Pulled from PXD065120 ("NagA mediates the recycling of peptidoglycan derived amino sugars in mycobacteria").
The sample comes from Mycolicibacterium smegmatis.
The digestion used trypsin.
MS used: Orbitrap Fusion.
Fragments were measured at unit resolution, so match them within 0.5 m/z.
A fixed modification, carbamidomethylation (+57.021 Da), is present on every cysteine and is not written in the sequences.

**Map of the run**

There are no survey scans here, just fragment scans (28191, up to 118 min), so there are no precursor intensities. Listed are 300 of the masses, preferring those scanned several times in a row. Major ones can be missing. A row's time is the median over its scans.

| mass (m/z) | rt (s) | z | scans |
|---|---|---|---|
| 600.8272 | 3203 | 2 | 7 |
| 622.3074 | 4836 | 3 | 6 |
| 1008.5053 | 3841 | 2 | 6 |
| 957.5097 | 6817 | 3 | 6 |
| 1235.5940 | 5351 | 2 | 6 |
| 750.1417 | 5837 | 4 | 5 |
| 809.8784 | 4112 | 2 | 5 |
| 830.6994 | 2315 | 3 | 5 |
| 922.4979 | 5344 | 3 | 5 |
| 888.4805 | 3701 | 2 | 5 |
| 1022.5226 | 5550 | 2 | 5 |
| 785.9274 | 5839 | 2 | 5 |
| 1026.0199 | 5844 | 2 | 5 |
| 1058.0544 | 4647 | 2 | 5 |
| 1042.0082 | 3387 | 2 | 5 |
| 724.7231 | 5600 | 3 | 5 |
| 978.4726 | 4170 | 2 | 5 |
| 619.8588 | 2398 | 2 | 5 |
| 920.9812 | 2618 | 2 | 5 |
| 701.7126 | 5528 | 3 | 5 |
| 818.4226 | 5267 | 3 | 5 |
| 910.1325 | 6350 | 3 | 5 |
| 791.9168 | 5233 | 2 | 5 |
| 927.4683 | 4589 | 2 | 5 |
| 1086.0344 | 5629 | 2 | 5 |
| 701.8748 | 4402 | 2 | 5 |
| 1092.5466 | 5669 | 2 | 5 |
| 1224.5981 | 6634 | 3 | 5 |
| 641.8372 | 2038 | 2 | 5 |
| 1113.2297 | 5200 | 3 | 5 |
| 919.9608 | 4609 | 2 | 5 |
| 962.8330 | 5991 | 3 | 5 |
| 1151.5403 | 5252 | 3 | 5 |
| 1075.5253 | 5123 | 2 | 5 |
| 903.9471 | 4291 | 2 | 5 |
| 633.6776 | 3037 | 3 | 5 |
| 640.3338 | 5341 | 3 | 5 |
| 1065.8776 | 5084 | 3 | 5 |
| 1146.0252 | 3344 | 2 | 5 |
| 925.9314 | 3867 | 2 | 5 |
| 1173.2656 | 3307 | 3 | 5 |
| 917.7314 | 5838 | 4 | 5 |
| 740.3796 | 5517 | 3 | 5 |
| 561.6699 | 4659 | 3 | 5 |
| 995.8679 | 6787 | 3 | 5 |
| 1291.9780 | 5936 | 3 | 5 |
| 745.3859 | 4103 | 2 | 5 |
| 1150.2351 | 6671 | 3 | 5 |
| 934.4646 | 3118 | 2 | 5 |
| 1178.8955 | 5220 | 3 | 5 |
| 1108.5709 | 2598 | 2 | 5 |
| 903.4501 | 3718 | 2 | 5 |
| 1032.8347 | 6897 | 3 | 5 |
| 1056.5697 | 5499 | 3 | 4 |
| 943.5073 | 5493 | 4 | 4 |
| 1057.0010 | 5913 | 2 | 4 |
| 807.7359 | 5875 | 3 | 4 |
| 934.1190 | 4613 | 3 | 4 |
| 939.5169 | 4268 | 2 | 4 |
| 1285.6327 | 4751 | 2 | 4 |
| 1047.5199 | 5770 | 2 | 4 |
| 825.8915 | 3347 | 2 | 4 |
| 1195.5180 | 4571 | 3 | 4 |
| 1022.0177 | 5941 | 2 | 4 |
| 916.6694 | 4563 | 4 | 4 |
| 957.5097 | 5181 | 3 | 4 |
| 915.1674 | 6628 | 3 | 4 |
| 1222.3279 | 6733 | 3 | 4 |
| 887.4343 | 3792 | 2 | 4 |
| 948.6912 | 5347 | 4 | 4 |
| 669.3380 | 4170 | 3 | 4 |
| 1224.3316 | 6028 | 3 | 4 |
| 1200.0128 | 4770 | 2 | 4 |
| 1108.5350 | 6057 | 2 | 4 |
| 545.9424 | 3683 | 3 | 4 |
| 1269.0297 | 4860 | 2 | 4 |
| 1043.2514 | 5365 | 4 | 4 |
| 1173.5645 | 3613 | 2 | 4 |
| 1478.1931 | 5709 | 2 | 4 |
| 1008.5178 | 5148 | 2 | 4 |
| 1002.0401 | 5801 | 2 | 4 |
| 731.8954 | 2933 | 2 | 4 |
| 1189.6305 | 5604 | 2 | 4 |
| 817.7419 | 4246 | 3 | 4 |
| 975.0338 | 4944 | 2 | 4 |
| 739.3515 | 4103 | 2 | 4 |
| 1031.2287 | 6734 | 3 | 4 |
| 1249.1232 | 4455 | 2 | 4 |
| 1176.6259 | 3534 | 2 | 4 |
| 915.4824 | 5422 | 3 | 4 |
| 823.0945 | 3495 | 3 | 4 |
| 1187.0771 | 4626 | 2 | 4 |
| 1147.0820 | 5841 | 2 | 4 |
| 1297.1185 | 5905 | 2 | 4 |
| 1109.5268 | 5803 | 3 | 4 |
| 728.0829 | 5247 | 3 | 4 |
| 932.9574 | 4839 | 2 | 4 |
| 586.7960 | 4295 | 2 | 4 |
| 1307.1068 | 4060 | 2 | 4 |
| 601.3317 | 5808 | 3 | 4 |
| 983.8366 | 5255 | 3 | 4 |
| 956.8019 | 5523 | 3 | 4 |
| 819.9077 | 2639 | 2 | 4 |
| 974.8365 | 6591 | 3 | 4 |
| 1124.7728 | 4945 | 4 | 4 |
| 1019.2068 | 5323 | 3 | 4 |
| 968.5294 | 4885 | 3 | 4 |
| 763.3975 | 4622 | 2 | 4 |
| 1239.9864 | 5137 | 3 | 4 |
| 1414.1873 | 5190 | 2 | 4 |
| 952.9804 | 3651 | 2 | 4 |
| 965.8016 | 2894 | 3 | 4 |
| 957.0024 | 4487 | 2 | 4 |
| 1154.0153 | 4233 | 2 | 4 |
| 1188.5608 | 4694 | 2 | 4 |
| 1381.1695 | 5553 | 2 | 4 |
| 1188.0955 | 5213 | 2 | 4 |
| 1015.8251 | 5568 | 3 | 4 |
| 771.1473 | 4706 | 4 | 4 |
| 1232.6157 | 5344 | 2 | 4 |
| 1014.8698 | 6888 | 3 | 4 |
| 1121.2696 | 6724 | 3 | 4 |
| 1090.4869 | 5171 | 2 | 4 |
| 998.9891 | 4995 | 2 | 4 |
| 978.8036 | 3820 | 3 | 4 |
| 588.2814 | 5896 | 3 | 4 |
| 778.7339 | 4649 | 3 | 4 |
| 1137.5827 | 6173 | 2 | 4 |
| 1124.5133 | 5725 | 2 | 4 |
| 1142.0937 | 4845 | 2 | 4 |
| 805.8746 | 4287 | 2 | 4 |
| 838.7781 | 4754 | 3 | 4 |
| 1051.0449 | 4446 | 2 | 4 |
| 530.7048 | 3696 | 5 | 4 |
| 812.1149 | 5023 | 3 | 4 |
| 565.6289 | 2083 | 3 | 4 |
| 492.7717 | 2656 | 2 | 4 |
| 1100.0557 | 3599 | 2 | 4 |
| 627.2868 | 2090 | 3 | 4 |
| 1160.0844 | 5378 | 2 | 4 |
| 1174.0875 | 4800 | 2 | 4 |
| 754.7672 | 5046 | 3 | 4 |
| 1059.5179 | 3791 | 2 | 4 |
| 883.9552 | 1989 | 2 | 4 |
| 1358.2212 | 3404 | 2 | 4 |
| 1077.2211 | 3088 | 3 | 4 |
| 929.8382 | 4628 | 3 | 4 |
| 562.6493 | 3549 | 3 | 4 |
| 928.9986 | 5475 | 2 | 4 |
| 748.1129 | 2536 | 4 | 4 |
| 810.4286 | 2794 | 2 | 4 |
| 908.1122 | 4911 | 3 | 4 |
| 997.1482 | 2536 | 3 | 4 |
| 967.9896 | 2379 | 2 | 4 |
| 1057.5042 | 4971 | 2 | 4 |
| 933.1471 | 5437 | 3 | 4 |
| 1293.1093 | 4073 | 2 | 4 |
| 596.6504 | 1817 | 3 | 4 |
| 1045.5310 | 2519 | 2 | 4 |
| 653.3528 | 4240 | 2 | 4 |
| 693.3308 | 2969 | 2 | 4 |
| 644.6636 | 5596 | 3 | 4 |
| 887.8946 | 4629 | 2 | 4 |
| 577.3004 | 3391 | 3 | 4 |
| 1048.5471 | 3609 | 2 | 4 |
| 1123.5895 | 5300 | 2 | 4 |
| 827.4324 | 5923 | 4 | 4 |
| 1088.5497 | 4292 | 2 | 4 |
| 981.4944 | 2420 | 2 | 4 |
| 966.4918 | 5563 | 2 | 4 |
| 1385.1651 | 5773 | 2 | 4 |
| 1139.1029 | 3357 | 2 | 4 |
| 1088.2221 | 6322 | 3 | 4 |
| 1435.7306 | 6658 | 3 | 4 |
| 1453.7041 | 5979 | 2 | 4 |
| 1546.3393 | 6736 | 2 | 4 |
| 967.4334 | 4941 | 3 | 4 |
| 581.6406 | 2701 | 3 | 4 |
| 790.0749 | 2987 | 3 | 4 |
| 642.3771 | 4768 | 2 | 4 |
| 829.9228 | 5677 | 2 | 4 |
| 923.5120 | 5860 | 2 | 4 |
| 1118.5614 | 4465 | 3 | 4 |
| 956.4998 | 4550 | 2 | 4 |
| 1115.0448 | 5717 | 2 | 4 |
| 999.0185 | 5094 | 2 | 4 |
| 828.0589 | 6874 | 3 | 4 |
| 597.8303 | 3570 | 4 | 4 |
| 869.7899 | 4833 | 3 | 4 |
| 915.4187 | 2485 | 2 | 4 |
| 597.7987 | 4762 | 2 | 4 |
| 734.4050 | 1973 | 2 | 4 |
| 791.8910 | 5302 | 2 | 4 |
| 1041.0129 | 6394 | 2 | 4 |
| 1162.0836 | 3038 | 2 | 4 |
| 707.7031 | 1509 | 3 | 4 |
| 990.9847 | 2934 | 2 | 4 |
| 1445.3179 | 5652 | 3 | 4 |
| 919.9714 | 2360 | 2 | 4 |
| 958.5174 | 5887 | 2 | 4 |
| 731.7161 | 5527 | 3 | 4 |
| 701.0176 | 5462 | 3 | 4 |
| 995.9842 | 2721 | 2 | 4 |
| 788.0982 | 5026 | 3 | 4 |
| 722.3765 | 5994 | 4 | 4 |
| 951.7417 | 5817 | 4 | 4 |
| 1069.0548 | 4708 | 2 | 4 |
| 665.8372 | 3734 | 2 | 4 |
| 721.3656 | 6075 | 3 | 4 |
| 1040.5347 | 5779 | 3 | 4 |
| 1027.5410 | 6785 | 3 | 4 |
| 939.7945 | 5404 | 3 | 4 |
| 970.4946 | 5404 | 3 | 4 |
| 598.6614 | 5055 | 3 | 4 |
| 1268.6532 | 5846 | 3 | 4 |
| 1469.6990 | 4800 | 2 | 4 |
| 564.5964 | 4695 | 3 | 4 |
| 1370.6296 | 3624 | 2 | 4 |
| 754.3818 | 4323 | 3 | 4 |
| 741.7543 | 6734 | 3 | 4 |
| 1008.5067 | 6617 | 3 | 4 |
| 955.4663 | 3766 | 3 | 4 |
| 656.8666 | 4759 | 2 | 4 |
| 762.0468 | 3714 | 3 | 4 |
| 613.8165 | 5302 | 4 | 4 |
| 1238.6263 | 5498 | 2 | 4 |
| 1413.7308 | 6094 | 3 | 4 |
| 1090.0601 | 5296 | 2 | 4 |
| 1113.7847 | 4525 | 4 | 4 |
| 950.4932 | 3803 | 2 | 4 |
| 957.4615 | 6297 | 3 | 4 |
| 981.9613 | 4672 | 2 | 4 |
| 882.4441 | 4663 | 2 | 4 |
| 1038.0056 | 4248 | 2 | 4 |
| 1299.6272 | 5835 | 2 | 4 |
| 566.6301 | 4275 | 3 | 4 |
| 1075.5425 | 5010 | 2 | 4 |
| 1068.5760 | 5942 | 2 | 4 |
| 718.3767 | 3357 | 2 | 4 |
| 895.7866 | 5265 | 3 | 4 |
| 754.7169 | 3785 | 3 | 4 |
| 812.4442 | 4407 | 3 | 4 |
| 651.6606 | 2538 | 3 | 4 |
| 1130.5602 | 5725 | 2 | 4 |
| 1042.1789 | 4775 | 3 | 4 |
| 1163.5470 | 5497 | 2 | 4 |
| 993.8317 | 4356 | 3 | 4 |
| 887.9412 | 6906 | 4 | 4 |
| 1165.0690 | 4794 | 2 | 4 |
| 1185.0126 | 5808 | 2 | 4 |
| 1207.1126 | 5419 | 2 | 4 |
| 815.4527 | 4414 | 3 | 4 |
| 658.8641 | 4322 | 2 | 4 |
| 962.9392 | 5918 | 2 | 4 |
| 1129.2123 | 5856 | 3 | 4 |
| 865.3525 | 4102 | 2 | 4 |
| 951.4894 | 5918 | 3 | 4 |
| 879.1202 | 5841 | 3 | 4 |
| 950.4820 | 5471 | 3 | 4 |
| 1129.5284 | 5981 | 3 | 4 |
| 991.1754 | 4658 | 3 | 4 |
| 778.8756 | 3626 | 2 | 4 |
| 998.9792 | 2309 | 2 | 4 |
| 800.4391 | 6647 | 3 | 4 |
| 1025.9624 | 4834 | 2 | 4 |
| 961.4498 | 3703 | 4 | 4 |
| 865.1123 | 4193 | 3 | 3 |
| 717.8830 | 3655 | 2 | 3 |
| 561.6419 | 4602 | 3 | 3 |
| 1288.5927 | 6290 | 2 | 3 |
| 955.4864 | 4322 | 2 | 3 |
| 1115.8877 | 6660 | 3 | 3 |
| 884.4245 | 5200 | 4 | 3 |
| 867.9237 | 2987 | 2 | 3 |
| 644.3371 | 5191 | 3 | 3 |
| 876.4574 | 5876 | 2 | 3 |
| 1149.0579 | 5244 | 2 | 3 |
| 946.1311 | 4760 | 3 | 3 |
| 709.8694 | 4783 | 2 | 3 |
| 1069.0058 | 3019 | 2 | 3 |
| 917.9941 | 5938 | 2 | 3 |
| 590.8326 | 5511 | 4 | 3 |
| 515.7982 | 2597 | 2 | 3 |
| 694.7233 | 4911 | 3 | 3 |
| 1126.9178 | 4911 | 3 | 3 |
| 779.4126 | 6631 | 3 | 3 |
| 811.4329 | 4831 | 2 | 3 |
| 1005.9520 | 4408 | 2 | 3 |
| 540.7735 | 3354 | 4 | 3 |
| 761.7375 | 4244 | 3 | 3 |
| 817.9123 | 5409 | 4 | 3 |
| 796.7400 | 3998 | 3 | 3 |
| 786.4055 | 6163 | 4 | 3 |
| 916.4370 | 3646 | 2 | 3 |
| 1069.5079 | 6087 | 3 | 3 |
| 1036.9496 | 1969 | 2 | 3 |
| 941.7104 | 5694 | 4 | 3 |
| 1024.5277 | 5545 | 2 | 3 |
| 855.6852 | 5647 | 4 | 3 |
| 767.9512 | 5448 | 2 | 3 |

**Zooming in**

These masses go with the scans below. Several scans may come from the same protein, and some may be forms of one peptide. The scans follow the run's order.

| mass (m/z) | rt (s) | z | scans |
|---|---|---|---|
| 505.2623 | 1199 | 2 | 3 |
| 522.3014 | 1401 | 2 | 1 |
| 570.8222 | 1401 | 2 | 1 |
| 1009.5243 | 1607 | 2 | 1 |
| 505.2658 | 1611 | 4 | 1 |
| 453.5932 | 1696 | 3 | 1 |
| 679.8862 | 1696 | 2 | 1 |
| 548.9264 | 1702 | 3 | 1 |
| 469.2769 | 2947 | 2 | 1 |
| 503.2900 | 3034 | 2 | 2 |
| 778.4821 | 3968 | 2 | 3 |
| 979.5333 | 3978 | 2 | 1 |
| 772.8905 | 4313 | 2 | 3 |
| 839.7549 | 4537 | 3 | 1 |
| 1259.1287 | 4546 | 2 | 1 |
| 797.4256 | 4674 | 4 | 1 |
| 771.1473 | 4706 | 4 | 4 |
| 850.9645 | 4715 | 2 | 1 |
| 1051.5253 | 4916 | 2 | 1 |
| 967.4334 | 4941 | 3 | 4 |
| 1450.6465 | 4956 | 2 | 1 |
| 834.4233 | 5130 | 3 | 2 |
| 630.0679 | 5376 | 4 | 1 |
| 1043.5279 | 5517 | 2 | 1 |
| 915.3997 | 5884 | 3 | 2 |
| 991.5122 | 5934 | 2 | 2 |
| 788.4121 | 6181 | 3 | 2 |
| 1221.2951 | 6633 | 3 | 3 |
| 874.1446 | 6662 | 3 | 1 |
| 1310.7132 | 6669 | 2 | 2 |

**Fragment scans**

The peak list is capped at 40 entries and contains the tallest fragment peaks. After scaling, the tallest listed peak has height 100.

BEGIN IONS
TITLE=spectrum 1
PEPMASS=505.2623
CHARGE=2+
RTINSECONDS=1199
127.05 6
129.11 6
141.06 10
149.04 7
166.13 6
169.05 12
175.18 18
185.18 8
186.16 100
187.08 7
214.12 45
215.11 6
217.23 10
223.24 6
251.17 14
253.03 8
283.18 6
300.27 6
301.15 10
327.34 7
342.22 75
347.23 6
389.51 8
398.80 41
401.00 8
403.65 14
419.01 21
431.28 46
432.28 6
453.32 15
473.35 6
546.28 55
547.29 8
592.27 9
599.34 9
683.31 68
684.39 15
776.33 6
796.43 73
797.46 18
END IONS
Explained peaks: 175.18 = y1; 431.28 = y4; 546.28 = y5; 683.31 = y6; 342.22 = y6 2+; 796.43 = y7; 398.80 = y7 2+; 214.12 = b2; 327.34 = b3; 347.23 = b6 2+; 300.27 = y3-NH3; 186.16 = a2; 432.28 = y4 isotope; 547.29 = y5 isotope; 684.39 = y6 isotope; 797.46 = y7 isotope
Candidate sequences:
#1 NVLHDNAAR - 0.99

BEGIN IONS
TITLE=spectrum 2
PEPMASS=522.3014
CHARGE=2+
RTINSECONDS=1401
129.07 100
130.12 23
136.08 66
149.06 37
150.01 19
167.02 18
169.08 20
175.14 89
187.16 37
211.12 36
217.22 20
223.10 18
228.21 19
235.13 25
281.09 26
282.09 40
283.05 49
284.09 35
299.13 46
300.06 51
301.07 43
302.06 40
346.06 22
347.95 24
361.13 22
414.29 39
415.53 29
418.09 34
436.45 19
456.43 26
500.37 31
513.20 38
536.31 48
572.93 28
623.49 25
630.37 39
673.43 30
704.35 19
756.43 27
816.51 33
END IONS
Explained peaks: 175.14 = y1; 630.37 = y6; 816.51 = y8; 228.21 = b2; 299.13 = b3; 414.29 = b4; 756.43 = b8; 211.12 = b2-NH3; 281.09 = b3-H2O; 513.20 = precursor-H2O 2+
Candidate sequences:
#1 ARADAVTAIR - 0.99

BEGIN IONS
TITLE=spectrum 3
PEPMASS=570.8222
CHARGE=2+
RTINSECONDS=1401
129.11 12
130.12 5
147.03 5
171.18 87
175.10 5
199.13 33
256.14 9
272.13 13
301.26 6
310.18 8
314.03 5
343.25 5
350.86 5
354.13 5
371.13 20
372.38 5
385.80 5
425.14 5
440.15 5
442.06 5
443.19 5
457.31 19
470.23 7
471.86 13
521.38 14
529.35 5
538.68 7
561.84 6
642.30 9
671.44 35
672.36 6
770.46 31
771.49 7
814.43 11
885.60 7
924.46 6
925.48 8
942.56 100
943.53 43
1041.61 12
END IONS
Explained peaks: 147.03 = y1; 301.26 = y3; 457.31 = y4; 671.44 = y6; 770.46 = y7; 385.80 = y7 2+; 885.60 = y8; 942.56 = y9; 471.86 = y9 2+; 1041.61 = y10; 521.38 = y10 2+; 199.13 = b2; 256.14 = b3; 371.13 = b4; 470.23 = b5; 129.11 = y1-H2O; 924.46 = y9-H2O; 925.48 = y9-NH3; 171.18 = a2; 343.25 = a4; 561.84 = precursor-H2O 2+; 672.36 = y6 isotope; 771.49 = y7 isotope; 943.53 = y9 isotope
Candidate sequences:
#1 VVGDVVDRPGK - 0.99

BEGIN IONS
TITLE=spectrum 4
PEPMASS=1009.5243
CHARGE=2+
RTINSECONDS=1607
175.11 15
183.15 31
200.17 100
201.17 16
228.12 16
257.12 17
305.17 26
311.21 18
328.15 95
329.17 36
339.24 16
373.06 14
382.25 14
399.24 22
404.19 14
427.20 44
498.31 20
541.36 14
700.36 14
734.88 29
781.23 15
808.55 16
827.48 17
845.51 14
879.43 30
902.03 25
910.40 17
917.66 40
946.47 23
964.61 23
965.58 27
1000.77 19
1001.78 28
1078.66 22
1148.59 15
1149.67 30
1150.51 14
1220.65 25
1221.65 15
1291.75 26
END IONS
Explained peaks: 305.17 = y3; 404.19 = y4; 541.36 = y5; 827.48 = y8; 964.61 = y9; 1148.59 = y11; 200.17 = b2; 328.15 = b3; 427.20 = b4; 498.31 = b5; 946.47 = y9-H2O; 183.15 = b2-NH3; 311.21 = b3-NH3; 399.24 = a4; 700.36 = a7; 1000.77 = precursor-H2O 2+
Candidate sequences:
#1 AQQVATEAAALHTNAHVASK - 0.99

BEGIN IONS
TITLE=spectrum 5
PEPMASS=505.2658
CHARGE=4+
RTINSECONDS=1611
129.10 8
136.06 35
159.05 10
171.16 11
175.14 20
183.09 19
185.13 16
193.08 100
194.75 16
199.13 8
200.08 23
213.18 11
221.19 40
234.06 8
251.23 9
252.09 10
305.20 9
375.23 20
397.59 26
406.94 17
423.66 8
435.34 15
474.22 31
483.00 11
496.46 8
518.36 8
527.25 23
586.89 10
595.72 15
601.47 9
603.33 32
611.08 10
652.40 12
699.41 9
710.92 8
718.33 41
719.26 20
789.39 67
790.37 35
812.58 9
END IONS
Explained peaks: 234.06 = y2; 305.20 = y3; 483.00 = y9 2+; 474.22 = y14 3+; 200.08 = b2; 129.10 = y1-H2O; 183.09 = b2-NH3
Candidate sequences:
#1 AQQVATEAAALHTNAHVASK - 0.90

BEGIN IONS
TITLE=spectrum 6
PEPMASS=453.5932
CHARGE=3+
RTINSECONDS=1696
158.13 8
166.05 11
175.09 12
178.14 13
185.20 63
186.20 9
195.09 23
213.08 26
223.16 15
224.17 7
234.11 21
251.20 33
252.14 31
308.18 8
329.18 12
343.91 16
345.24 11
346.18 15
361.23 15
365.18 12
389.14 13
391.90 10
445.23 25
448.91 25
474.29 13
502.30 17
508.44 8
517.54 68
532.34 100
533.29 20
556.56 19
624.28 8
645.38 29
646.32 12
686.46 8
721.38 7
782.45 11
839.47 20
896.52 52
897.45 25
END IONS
Explained peaks: 175.09 = y1; 346.18 = y3; 445.23 = y4; 532.34 = y5; 645.38 = y6; 782.45 = y7; 391.90 = y7 2+; 839.47 = y8; 896.52 = y9; 517.54 = y10 2+; 345.24 = y10 3+; 213.08 = b2; 158.13 = y1-NH3; 329.18 = y3-NH3; 508.44 = y10-H2O 2+; 195.09 = b2-H2O; 308.18 = b3-H2O; 502.30 = b5-H2O; 185.20 = a2; 686.46 = a7; 223.16 = y4 2+ or b4-H2O 2+; 448.91 = y9 2+ or b9-H2O 2+; 533.29 = y5 isotope; 646.32 = y6 isotope; 897.45 = y9 isotope
Candidate sequences:
#1 LVLHGGHISVNGR - 0.99

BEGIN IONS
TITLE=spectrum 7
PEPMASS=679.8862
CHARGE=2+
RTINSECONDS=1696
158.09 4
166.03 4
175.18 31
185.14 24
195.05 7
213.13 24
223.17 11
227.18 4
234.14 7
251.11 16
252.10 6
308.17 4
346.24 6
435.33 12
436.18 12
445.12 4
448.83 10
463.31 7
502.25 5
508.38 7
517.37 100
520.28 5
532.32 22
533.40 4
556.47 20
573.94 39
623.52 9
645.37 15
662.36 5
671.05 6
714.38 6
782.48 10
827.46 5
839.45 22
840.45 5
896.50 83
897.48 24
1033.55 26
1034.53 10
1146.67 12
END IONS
The same neutral mass as scan 6, at another charge and at about the same time. The peaks in common include that scan's y1, y3, y5, y6, y7, y8, y9 and y10 2+.
Explained peaks: 175.18 = y1; 346.24 = y3; 532.32 = y5; 645.37 = y6; 782.48 = y7; 839.45 = y8; 896.50 = y9; 1033.55 = y10; 517.37 = y10 2+; 1146.67 = y11; 573.94 = y11 2+; 623.52 = y12 2+; 213.13 = b2; 463.31 = b4; 520.28 = b5; 714.38 = b7; 827.46 = b8; 158.09 = y1-NH3; 508.38 = y10-H2O 2+; 195.05 = b2-H2O; 308.17 = b3-H2O; 502.25 = b5-H2O; 185.14 = a2; 435.33 = a4; 448.83 = y9 2+ or b9-H2O 2+; 671.05 = precursor-H2O 2+; 533.40 = y5 isotope; 840.45 = y8 isotope; 897.48 = y9 isotope; 1034.53 = y10 isotope
Candidate sequences:
#1 LVLHGGHISVNGR - 0.99

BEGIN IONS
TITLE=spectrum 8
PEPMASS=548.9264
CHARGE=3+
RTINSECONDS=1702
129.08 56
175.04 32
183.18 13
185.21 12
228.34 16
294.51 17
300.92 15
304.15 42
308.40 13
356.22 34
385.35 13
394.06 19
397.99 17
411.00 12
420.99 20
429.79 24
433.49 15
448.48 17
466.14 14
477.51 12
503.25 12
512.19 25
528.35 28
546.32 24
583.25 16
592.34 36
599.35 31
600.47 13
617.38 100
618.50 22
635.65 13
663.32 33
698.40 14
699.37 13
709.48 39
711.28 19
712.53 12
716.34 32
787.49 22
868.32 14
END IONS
Explained peaks: 175.04 = y1; 304.15 = y2; 546.32 = y4; 617.38 = y5; 716.34 = y6; 787.49 = y7; 512.19 = b5; 583.25 = b6; 711.28 = b7; 356.22 = b7 2+; 429.79 = b8 2+; 528.35 = y4-H2O; 599.35 = y5-H2O; 698.40 = y6-H2O; 385.35 = y7-H2O 2+; 600.47 = y5-H2O isotope; 618.50 = y5 isotope
Candidate sequences:
#1 STHDAAQM[+15.9949]AVAIEER - 0.99

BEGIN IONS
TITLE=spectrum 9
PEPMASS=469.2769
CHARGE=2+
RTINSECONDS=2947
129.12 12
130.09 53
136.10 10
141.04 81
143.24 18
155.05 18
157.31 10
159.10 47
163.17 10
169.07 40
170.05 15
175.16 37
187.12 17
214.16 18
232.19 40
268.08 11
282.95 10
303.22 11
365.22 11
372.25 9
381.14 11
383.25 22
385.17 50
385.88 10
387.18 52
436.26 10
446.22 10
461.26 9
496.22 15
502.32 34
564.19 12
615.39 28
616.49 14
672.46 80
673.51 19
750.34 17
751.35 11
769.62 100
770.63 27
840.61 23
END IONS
Explained peaks: 175.16 = y1; 387.18 = y3; 502.32 = y4; 615.39 = y5; 672.46 = y6; 769.62 = y7; 385.17 = y7 2+; 840.61 = y8; 169.07 = b2; 436.26 = b5; 141.04 = a2; 616.49 = y5 isotope; 673.51 = y6 isotope; 770.63 = y7 isotope
Candidate sequences:
#1 PAPGLDLVR - 0.99

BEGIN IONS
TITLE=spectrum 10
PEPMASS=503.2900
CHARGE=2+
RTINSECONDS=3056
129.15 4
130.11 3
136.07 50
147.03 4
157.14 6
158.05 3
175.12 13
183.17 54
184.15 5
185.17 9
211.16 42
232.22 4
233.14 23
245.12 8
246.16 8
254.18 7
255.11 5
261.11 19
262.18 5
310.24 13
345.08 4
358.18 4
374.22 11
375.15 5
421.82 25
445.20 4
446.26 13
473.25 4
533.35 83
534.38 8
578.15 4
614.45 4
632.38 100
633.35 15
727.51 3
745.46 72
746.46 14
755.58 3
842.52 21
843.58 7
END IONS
Explained peaks: 175.12 = y1; 262.18 = y2; 446.26 = y4; 533.35 = y5; 632.38 = y6; 745.46 = y7; 842.52 = y8; 421.82 = y8 2+; 261.11 = b2; 374.22 = b3; 473.25 = b4; 157.14 = y1-H2O; 245.12 = y2-NH3; 358.18 = y3-NH3; 614.45 = y6-H2O; 727.51 = y7-H2O; 233.14 = a2; 445.20 = a4; 534.38 = y5 isotope; 633.35 = y6 isotope; 746.46 = y7 isotope; 843.58 = y8 isotope
Candidate sequences:
#1 YPLVSAISR - 0.99

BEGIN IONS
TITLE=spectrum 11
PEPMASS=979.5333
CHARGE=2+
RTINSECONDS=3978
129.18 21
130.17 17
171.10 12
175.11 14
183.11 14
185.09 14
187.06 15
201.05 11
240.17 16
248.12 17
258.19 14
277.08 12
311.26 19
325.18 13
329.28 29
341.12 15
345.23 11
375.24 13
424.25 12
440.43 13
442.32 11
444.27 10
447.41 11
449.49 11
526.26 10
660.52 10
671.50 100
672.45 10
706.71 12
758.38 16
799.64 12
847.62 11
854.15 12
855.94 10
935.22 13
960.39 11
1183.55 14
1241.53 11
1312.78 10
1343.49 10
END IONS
Explained peaks: 248.12 = y2; 671.50 = y6; 258.19 = b2; 329.28 = b3; 442.32 = b4; 660.52 = b6; 129.18 = y1-H2O; 444.27 = y4-NH3; 240.17 = b2-H2O; 311.26 = b3-H2O; 424.25 = b4-H2O; 672.45 = y6 isotope
Candidate sequences:
#1 EKAIAFAEENAIPINVTK - 0.90

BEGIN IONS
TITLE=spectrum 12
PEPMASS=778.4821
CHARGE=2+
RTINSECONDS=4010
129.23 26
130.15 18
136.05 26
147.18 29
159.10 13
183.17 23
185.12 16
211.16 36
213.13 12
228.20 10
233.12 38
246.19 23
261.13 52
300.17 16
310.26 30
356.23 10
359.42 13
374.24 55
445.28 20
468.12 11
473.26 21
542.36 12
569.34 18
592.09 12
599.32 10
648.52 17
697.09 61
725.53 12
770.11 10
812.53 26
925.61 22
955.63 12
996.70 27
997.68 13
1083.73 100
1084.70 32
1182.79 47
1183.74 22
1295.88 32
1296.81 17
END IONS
Relative to scan 10, the neutral mass is about 550.38 Da heavier. Recurring here: that scan's b2, b3 and b4. Shifted by that mass: scan 10's y1 to 725.53 (y6 here), y2 to 812.53 (y7 here), y4 to 996.70 (y9 here), y5 to 1083.73 (y10 here), y6 to 1182.79 (y11 here).
Explained peaks: 147.18 = y1; 246.19 = y2; 359.42 = y3; 569.34 = y5; 725.53 = y6; 812.53 = y7; 925.61 = y8; 996.70 = y9; 1083.73 = y10; 1182.79 = y11; 592.09 = y11 2+; 1295.88 = y12; 648.52 = y12 2+; 697.09 = y13 2+; 261.13 = b2; 374.24 = b3; 473.26 = b4; 129.23 = y1-H2O; 228.20 = y2-H2O; 356.23 = b3-H2O; 542.36 = b5-H2O; 233.12 = a2; 445.28 = a4; 997.68 = y9 isotope; 1183.74 = y11 isotope; 1296.81 = y12 isotope
Candidate sequences:
#1 YPLVSAISRPLIVK - 0.99

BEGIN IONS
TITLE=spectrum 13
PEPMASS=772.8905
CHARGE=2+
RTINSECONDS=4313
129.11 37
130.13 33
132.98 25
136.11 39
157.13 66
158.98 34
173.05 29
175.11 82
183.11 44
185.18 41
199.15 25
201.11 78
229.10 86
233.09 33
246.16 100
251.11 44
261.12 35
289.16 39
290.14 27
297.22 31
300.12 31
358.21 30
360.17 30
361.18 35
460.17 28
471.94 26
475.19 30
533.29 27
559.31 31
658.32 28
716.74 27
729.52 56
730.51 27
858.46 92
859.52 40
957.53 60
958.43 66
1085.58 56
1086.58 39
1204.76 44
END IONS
Explained peaks: 175.11 = y1; 246.16 = y2; 361.18 = y3; 559.31 = y5; 658.32 = y6; 729.52 = y7; 858.46 = y8; 957.53 = y9; 1085.58 = y11; 185.18 = b2; 300.12 = b3; 157.13 = a2; 460.17 = b4 or y4; 730.51 = y7 isotope; 859.52 = y8 isotope; 1086.58 = y11 isotope
Candidate sequences:
#1 ALDCGAVEAVVVDAR - 0.99

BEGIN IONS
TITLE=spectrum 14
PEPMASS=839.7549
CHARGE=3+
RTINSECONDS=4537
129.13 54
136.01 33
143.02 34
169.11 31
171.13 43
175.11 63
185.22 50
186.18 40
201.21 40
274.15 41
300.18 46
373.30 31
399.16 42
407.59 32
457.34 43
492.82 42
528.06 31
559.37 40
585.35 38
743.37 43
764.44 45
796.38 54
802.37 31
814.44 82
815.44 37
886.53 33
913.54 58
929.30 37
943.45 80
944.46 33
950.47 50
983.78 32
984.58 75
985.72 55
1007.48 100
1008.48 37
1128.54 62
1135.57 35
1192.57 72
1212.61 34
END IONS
Explained peaks: 175.11 = y1; 274.15 = y2; 373.30 = y3; 764.44 = y6; 950.47 = y8; 1007.48 = y9; 1135.57 = y10; 1192.57 = y11; 743.37 = b7; 814.44 = b8; 913.54 = b9; 457.34 = b9 2+; 984.58 = b10; 492.82 = b10 2+; 1212.61 = b12; 815.44 = b8 isotope; 985.72 = b10 isotope
Candidate sequences:
#1 ETGKEVVAVAIDLGQGGEDM[+15.9949]EVVR - 0.99

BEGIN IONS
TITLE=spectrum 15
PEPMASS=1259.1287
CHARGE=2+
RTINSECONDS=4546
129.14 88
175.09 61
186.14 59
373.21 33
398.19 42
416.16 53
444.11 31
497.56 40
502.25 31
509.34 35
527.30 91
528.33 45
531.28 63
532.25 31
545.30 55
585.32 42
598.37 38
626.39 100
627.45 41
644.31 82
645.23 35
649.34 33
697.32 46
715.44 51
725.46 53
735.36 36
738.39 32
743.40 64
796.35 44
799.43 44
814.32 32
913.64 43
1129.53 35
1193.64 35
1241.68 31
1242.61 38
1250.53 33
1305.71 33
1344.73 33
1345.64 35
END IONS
The same neutral mass as scan 14, in a different charge state and at about the same time. Recurring here: scan 14's b7, b8, b9, y1 and y3.
Explained peaks: 175.09 = y1; 373.21 = y3; 502.25 = y4; 649.34 = y5; 1305.71 = y12; 416.16 = b4; 545.30 = b5; 644.31 = b6; 743.40 = b7; 814.32 = b8; 913.64 = b9; 398.19 = b4-H2O; 527.30 = b5-H2O; 626.39 = b6-H2O; 725.46 = b7-H2O; 796.35 = b8-H2O; 715.44 = a7; 627.45 = b6-H2O isotope; 645.23 = b6 isotope
Candidate sequences:
#1 ETGKEVVAVAIDLGQGGEDM[+15.9949]EVVR - 0.90

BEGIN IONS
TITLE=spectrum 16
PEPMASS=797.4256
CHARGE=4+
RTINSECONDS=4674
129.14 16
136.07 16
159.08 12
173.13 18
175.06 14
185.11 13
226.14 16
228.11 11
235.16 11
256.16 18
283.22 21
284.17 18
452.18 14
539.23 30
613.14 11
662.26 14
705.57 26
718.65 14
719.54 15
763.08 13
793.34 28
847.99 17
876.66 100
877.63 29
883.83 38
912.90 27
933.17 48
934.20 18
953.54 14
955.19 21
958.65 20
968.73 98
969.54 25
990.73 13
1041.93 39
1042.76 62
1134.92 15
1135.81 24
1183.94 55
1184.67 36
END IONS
Explained peaks: 175.06 = y1; 705.57 = y13 2+; 847.99 = y16 2+; 876.66 = y17 2+; 933.17 = y18 2+; 968.73 = y19 2+; 1041.93 = y20 2+; 1183.94 = y22 2+; 912.90 = y26 3+; 173.13 = b2; 452.18 = b5; 539.23 = b6; 662.26 = b13 2+; 718.65 = b14 2+; 953.54 = b19 2+; 228.11 = y2-H2O; 226.14 = b3-H2O; 763.08 = y14 2+ or b22-H2O 3+; 883.83 = y25 3+ or y9; 159.08 = imm. W
Candidate sequences:
#1 ATAAHSPGKPWFAIGGIDQERLPEVLAAGAR - 0.99

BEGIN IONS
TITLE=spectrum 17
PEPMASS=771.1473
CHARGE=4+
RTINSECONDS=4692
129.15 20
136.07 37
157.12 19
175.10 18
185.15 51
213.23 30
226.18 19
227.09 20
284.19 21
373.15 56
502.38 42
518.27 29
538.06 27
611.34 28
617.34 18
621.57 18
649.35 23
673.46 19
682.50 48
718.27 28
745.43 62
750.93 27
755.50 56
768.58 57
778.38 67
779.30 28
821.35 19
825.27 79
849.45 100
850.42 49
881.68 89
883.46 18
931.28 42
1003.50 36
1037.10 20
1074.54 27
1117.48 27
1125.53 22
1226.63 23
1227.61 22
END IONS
Explained peaks: 175.10 = y1; 518.27 = y4; 617.34 = y5; 883.46 = y7; 1125.53 = y9; 1226.63 = y10; 682.50 = y11 2+; 768.58 = y13 2+; 825.27 = y14 2+; 881.68 = y15 2+; 931.28 = y16 2+; 1117.48 = y20 2+; 745.43 = y20 3+; 373.15 = b3; 649.35 = b5; 778.38 = b6; 849.45 = b7; 1003.50 = b9; 502.38 = b9 2+; 1074.54 = b10; 538.06 = b10 2+; 611.34 = b11 2+; 157.12 = y1-H2O; 226.18 = b2-H2O; 227.09 = b2-NH3; 821.35 = a7; 136.07 = imm. Y; 779.30 = b6 isotope; 850.42 = b7 isotope; 1227.61 = y10 isotope
Candidate sequences:
#1 SREIYEAPGAM[+15.9949]VLITAHTELEHVTLER - 0.99

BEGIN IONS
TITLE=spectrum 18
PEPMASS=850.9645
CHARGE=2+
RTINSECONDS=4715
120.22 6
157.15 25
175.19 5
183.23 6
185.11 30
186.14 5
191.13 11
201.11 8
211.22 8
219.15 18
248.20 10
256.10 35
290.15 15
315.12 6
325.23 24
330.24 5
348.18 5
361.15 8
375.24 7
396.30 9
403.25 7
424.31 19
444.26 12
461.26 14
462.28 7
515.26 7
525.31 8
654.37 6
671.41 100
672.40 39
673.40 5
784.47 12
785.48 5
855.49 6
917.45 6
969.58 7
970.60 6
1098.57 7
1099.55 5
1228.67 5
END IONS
Relative to scan 11, the neutral mass is about 257.14 Da lighter. The peaks in common include that scan's y2 and y6. Moved by the same mass: that scan's b4 to 185.11 (b2 here), b6 to 403.25 (b4 here).
Explained peaks: 248.20 = y2; 461.26 = y4; 671.41 = y6; 784.47 = y7; 855.49 = y8; 969.58 = y9; 1098.57 = y10; 185.11 = b2; 256.10 = b3; 403.25 = b4; 917.45 = b9; 330.24 = y3-NH3; 444.26 = y4-NH3; 654.37 = y6-NH3; 157.15 = a2; 375.24 = a4; 120.22 = imm. F; 672.40 = y6 isotope; 785.48 = y7 isotope
Candidate sequences:
#1 AIAFAEENAIPINVTK - 0.99

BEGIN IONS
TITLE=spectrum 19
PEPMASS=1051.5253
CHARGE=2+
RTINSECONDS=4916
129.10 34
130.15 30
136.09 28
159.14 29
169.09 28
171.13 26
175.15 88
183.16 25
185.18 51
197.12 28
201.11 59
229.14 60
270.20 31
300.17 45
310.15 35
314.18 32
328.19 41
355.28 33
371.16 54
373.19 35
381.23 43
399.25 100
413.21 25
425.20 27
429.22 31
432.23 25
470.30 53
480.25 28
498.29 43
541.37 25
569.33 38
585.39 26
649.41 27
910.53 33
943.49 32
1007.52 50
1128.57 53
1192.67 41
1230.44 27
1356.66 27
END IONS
Compared with scan 15, this peptide measures about 415.21 Da lighter. Shared peaks include that scan's y1, y3 and y5. Shifted by that mass: scan 15's b6 to 229.14 (b2 here), b7 to 328.19 (b3 here), b8 to 399.25 (b4 here), b9 to 498.29 (b5 here).
Explained peaks: 175.15 = y1; 373.19 = y3; 649.41 = y5; 1007.52 = y9; 1192.67 = y11; 229.14 = b2; 328.19 = b3; 399.25 = b4; 498.29 = b5; 569.33 = b6; 910.53 = b9; 355.28 = y3-H2O; 310.15 = b3-H2O; 381.23 = b4-H2O; 480.25 = b5-H2O; 201.11 = a2; 300.17 = a3; 470.30 = a5; 541.37 = a6
Candidate sequences:
#1 EVVAVAIDLGQGGEDM[+15.9949]EVVR - 0.99

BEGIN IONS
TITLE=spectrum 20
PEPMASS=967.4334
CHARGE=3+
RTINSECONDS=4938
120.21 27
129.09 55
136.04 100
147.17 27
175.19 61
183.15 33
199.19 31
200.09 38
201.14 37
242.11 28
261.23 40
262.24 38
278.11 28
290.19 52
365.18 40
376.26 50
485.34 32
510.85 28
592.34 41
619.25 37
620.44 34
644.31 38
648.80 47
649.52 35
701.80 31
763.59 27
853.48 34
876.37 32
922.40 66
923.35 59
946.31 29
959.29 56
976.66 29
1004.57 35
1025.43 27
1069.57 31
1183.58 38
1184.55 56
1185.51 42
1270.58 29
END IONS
Explained peaks: 147.17 = y1; 376.26 = y4; 619.25 = y6; 853.48 = y8; 1025.43 = y10; 644.31 = b6; 922.40 = b8; 1069.57 = b9; 1183.58 = b10; 592.34 = b10 2+; 648.80 = b11 2+; 200.09 = y2-H2O; 129.09 = a1 or y1-H2O; 120.21 = imm. F; 136.04 = imm. Y
Candidate sequences:
#1 RSAESLYDFNLATYDEGDSFDQSAAK - 0.90

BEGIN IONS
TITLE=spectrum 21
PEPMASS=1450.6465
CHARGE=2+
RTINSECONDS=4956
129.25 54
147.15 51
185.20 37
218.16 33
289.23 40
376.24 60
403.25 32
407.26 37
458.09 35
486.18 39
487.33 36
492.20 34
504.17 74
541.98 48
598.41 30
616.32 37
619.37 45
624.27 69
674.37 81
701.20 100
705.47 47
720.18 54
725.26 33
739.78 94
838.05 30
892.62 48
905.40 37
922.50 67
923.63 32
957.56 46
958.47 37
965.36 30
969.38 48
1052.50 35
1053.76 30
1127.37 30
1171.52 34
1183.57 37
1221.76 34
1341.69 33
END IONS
Same neutral mass as scan 20, in a different charge state and at about the same time. The peaks in common include that scan's b8, b10, y1, y4 and y6.
Explained peaks: 147.15 = y1; 218.16 = y2; 289.23 = y3; 376.24 = y4; 504.17 = y5; 619.37 = y6; 922.50 = b8; 1183.57 = b10; 905.40 = b8-NH3; 1052.50 = b9-NH3; 129.25 = a1 or y1-H2O; 923.63 = b8 isotope
Candidate sequences:
#1 RSAESLYDFNLATYDEGDSFDQSAAK - 0.90

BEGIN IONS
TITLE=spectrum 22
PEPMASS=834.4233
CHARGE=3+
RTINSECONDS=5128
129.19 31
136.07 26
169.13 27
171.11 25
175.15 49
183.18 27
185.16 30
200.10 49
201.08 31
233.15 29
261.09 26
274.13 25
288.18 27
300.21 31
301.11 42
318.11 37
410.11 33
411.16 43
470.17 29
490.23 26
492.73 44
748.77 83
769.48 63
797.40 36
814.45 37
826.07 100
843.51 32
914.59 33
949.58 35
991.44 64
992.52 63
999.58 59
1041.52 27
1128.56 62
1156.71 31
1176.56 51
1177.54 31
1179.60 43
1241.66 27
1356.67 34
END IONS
Compared with scan 14, the neutral mass is about 15.99 Da lighter. Shared peaks include scan 14's b8, b10 2+, y1 and y2. Shifted by that mass: scan 14's y9 to 991.44, y11 to 1176.56.
Explained peaks: 175.15 = y1; 274.13 = y2; 991.44 = y9; 1176.56 = y11; 288.18 = b3; 814.45 = b8; 492.73 = b10 2+; 797.40 = b8-NH3; 1177.54 = y11 isotope
Candidate sequences:
#1 ETGKEVVAVAIDLGQGGEDMEVVR - 0.90

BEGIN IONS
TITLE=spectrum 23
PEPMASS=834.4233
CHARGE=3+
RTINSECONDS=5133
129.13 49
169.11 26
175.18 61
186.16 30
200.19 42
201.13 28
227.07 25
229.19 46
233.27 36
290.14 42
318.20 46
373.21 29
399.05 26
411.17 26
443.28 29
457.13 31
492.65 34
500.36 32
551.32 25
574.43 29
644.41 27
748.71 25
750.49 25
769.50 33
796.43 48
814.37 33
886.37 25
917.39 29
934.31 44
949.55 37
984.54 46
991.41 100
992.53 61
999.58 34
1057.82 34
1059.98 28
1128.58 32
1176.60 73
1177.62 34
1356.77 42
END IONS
The same precursor as scan 22 and at about the same time. Recurring here: scan 22's b8, b10 2+, y1, y9 and y11.
Explained peaks: 175.18 = y1; 373.21 = y3; 934.31 = y8; 991.41 = y9; 1176.60 = y11; 644.41 = b6; 814.37 = b8; 457.13 = b9 2+; 984.54 = b10; 492.65 = b10 2+; 917.39 = y8-NH3; 750.49 = y14-H2O 2+; 796.43 = b8-H2O; 399.05 = b4-NH3 or b8-H2O 2+; 992.53 = y9 isotope; 1177.62 = y11 isotope
Candidate sequences:
#1 ETGKEVVAVAIDLGQGGEDMEVVR - 0.90

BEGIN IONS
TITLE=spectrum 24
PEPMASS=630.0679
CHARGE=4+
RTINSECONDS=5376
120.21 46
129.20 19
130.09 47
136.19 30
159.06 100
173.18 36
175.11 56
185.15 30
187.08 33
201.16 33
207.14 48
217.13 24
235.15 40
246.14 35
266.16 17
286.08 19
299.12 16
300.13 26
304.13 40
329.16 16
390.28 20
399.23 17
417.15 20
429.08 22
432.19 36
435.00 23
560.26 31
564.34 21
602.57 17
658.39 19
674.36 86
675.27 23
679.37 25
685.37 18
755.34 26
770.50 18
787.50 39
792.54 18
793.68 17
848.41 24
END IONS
Explained peaks: 175.11 = y1; 246.14 = y2; 432.19 = y3; 560.26 = y4; 674.36 = y5; 787.50 = y6; 235.15 = b2; 304.13 = b3-H2O; 417.15 = b4-H2O; 679.37 = b6-H2O; 207.14 = a2; 120.21 = imm. F; 136.19 = imm. Y; 159.06 = imm. W; 675.27 = y5 isotope
Candidate sequences:
#1 FSSLVYPHKPDMAAWLNQWAR - 0.90

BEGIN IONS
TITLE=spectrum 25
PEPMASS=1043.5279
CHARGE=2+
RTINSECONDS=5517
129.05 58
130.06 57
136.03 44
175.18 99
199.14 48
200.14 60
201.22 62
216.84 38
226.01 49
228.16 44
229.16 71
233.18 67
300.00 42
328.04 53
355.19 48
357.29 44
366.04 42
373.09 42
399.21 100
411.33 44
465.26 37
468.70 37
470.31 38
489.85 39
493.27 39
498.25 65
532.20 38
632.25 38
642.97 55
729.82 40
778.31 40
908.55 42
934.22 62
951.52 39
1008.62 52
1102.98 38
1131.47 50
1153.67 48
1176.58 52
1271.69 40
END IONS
Compared with scan 19, the neutral mass is about 15.99 Da lighter. Recurring here: that scan's b2, b3, b4, b5, y1 and y3. Moved by the same mass: scan 19's y11 to 1176.58.
Explained peaks: 175.18 = y1; 373.09 = y3; 934.22 = y8; 1176.58 = y11; 229.16 = b2; 328.04 = b3; 399.21 = b4; 498.25 = b5; 355.19 = y3-H2O; 201.22 = a2; 300.00 = a3
Candidate sequences:
#1 EVVAVAIDLGQGGEDMEVVR - 0.90

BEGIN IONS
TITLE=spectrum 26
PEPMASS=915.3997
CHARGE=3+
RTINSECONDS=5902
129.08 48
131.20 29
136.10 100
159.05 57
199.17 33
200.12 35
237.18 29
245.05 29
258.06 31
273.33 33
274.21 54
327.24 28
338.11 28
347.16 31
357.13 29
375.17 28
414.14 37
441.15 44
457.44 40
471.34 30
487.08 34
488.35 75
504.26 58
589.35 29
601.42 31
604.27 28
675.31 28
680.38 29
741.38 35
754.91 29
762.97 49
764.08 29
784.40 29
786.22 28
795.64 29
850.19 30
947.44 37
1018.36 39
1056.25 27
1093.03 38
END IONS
Explained peaks: 504.26 = y5; 159.05 = b2; 375.17 = b4; 488.35 = b5; 795.64 = b14 2+; 129.08 = y1-H2O; 200.12 = y2-H2O; 357.13 = b4-H2O; 131.20 = a2; 136.10 = imm. Y
Candidate sequences:
#1 SAESLYDFNLATYDEGDSFDQSAAK - 0.60

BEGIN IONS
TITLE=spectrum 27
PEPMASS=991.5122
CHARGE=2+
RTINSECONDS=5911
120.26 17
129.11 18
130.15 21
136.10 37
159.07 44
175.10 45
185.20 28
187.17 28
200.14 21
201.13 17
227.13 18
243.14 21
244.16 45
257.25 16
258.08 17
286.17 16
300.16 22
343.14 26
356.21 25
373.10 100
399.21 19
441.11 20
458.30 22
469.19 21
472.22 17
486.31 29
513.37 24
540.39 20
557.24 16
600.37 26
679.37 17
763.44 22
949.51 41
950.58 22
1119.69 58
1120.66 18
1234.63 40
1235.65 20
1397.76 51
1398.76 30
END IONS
Explained peaks: 175.10 = y1; 513.37 = y4; 600.37 = y5; 763.44 = y6; 949.51 = y7; 1119.69 = y9; 1234.63 = y10; 1397.76 = y11; 244.16 = b2; 373.10 = b3; 486.31 = b4; 286.17 = y2-NH3; 399.21 = y3-NH3; 469.19 = b4-NH3; 458.30 = a4; 557.24 = a5; 136.10 = imm. Y; 950.58 = y7 isotope; 1120.66 = y9 isotope; 1235.65 = y10 isotope; 1398.76 = y11 isotope
Candidate sequences:
#1 WGELVYDGLWYSPLKR - 0.99

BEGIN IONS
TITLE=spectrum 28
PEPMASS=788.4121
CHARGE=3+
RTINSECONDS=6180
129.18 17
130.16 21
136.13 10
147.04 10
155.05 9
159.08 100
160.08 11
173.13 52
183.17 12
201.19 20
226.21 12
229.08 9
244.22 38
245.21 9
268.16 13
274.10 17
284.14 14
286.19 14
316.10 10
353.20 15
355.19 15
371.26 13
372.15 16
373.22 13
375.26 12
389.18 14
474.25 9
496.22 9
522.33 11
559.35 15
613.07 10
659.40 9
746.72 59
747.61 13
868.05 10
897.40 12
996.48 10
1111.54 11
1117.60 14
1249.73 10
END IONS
Explained peaks: 147.04 = y1; 244.22 = y2; 375.26 = y3; 522.33 = y4; 659.40 = y5; 897.40 = y7; 996.48 = y8; 1111.54 = y9; 613.07 = y10 2+; 746.72 = y13 2+; 201.19 = b2; 474.25 = b4; 129.18 = y1-H2O; 130.16 = y1-NH3; 226.21 = y2-H2O; 183.17 = b2-H2O; 173.13 = a2; 159.08 = imm. W
Candidate sequences:
#1 SIWSDLGLPGLIDVHTHFMPK - 0.99

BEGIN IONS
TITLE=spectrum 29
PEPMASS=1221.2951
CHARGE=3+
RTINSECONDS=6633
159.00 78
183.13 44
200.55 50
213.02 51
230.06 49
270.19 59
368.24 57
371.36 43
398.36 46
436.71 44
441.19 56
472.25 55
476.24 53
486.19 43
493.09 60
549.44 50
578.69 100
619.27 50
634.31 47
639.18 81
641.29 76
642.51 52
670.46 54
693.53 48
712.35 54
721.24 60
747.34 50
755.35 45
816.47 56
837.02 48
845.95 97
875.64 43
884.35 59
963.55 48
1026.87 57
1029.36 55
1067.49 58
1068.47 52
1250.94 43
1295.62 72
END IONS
Explained peaks: 476.24 = y4; 639.18 = y5; 1067.49 = y9; 1295.62 = y11; 816.47 = b9; 159.00 = a2
Candidate sequences:
#1 VSVPAGAAYGQLQQALATVAANEGVDIALEDYTLSR - 0.60

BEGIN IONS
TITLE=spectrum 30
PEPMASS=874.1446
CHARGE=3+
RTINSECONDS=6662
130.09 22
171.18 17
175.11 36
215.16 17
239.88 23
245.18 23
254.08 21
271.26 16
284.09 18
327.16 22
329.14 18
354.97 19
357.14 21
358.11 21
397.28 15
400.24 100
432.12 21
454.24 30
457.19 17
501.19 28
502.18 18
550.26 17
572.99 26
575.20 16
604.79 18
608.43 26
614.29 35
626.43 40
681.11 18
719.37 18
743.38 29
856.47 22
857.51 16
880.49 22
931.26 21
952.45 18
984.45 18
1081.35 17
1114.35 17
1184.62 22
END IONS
Explained peaks: 175.11 = y1; 400.24 = y4; 501.19 = y5; 614.29 = y6; 743.38 = y7; 856.47 = y8; 984.45 = y9; 1184.62 = y11; 171.18 = b2; 626.43 = b7; 604.79 = b13 2+; 719.37 = b15 2+; 254.08 = b3-H2O; 608.43 = b7-H2O
Candidate sequences:
#1 VATLAGLPASVLDEVAEQLELTPGAR - 0.90

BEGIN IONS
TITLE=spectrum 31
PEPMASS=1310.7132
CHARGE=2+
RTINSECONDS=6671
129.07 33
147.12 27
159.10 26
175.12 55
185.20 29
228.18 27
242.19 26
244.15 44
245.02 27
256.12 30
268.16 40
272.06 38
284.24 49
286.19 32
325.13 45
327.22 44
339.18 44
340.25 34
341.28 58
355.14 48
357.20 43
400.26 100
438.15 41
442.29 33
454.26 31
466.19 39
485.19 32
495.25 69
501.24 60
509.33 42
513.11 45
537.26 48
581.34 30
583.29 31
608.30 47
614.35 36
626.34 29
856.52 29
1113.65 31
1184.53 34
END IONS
The same neutral mass as scan 30, at another charge and at about the same time. Shared peaks include scan 30's b7, y1, y4, y5, y6, y8 and y11.
Explained peaks: 175.12 = y1; 400.26 = y4; 501.24 = y5; 614.35 = y6; 856.52 = y8; 1113.65 = y10; 1184.53 = y11; 272.06 = b3; 513.11 = b6; 626.34 = b7; 228.18 = y2-H2O; 438.15 = b5-H2O; 495.25 = b6-H2O; 608.30 = b7-H2O; 244.15 = a3
Candidate sequences:
#1 VATLAGLPASVLDEVAEQLELTPGAR - 0.90

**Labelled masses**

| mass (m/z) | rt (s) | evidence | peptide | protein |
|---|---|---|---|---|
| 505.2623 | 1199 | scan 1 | NVLHDNAAR | Amidohydrolase 2 (I7FDU9) |
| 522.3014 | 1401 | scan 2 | ARADAVTAIR | echA3 |
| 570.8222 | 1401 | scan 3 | VVGDVVDRPGK | serB |
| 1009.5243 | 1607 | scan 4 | AQQVATEAAALHTNAHVASK | echA3 |
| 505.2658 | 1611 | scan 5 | AQQVATEAAALHTNAHVASK | echA3 |
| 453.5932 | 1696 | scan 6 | LVLHGGHISVNGR | argG |
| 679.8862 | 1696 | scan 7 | LVLHGGHISVNGR | argG |
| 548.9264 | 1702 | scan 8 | STHDAAQM[+15.9949]AVAIEER | thiE |
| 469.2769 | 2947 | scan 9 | PAPGLDLVR | thiE |
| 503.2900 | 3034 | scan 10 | YPLVSAISR | argG |
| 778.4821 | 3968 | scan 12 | YPLVSAISRPLIVK | argG |
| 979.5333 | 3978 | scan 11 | EKAIAFAEENAIPINVTK | argG |
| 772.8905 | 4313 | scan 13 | ALDCGAVEAVVVDAR | argG |
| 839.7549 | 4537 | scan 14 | ETGKEVVAVAIDLGQGGEDM[+15.9949]EVVR | argG |
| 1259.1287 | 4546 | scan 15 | ETGKEVVAVAIDLGQGGEDM[+15.9949]EVVR | argG |
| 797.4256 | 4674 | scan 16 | ATAAHSPGKPWFAIGGIDQERLPEVLAAGAR | thiE |
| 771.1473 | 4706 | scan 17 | SREIYEAPGAM[+15.9949]VLITAHTELEHVTLER | argG |
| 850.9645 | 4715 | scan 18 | AIAFAEENAIPINVTK | argG |
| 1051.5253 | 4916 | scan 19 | EVVAVAIDLGQGGEDM[+15.9949]EVVR | argG |
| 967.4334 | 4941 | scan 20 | RSAESLYDFNLATYDEGDSFDQSAAK | argG |
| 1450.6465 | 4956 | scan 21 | RSAESLYDFNLATYDEGDSFDQSAAK | argG |
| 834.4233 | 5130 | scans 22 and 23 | ETGKEVVAVAIDLGQGGEDMEVVR | argG |
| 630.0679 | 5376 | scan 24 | FSSLVYPHKPDMAAWLNQWAR | Amidohydrolase 2 (I7FDU9) |
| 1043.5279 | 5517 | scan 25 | EVVAVAIDLGQGGEDMEVVR | argG |
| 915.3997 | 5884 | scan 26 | SAESLYDFNLATYDEGDSFDQSAAK (uncertain) | argG, if the peptide is right |
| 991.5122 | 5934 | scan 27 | WGELVYDGLWYSPLKR | argG |
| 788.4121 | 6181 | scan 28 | SIWSDLGLPGLIDVHTHFMPK | Amidohydrolase 2 (I7FDU9) |
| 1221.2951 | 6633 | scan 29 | VSVPAGAAYGQLQQALATVAANEGVDIALEDYTLSR (uncertain) | serB, if the peptide is right |
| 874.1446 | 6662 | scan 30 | VATLAGLPASVLDEVAEQLELTPGAR | serB |
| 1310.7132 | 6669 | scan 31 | VATLAGLPASVLDEVAEQLELTPGAR | serB |

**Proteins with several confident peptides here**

- Scans 1, 24 and 28: 3 peptides of Amidohydrolase 2 (MSMEI_0612, I7FDU9). These scans cover residues 10-30, 74-94 and 280-288 of its 295 residues.
- Scans 2, 4 and 5: 2 peptides of Enoyl-CoA hydratase EchA3 (echA3, I7G5A7). These scans cover residues 192-211 and 214-223 of its 235 residues.
- Scans 3, 30 and 31: 2 peptides of phosphoserine phosphatase (serB, A0QRA0). These scans cover residues 235-260 and 312-322 of its 413 residues. Scan 29 may belong here too.
- Scans 6, 7, 10, 11, 12, 13, 14, 15, 17, 18, 19, 20, 21, 22, 23, 25 and 27: 11 peptides of Argininosuccinate synthase (argG, A0QYS6). These scans cover residues 25-48, 51-65, 87-100, 153-170, 268-294, 307-322 and 341-379 of its 399 residues. Scan 26 may belong here too.
- Scans 8, 9 and 16: 3 peptides of Thiamine-phosphate synthase (thiE, A0QQK7). These scans cover residues 126-140 and 159-198 of its 227 residues.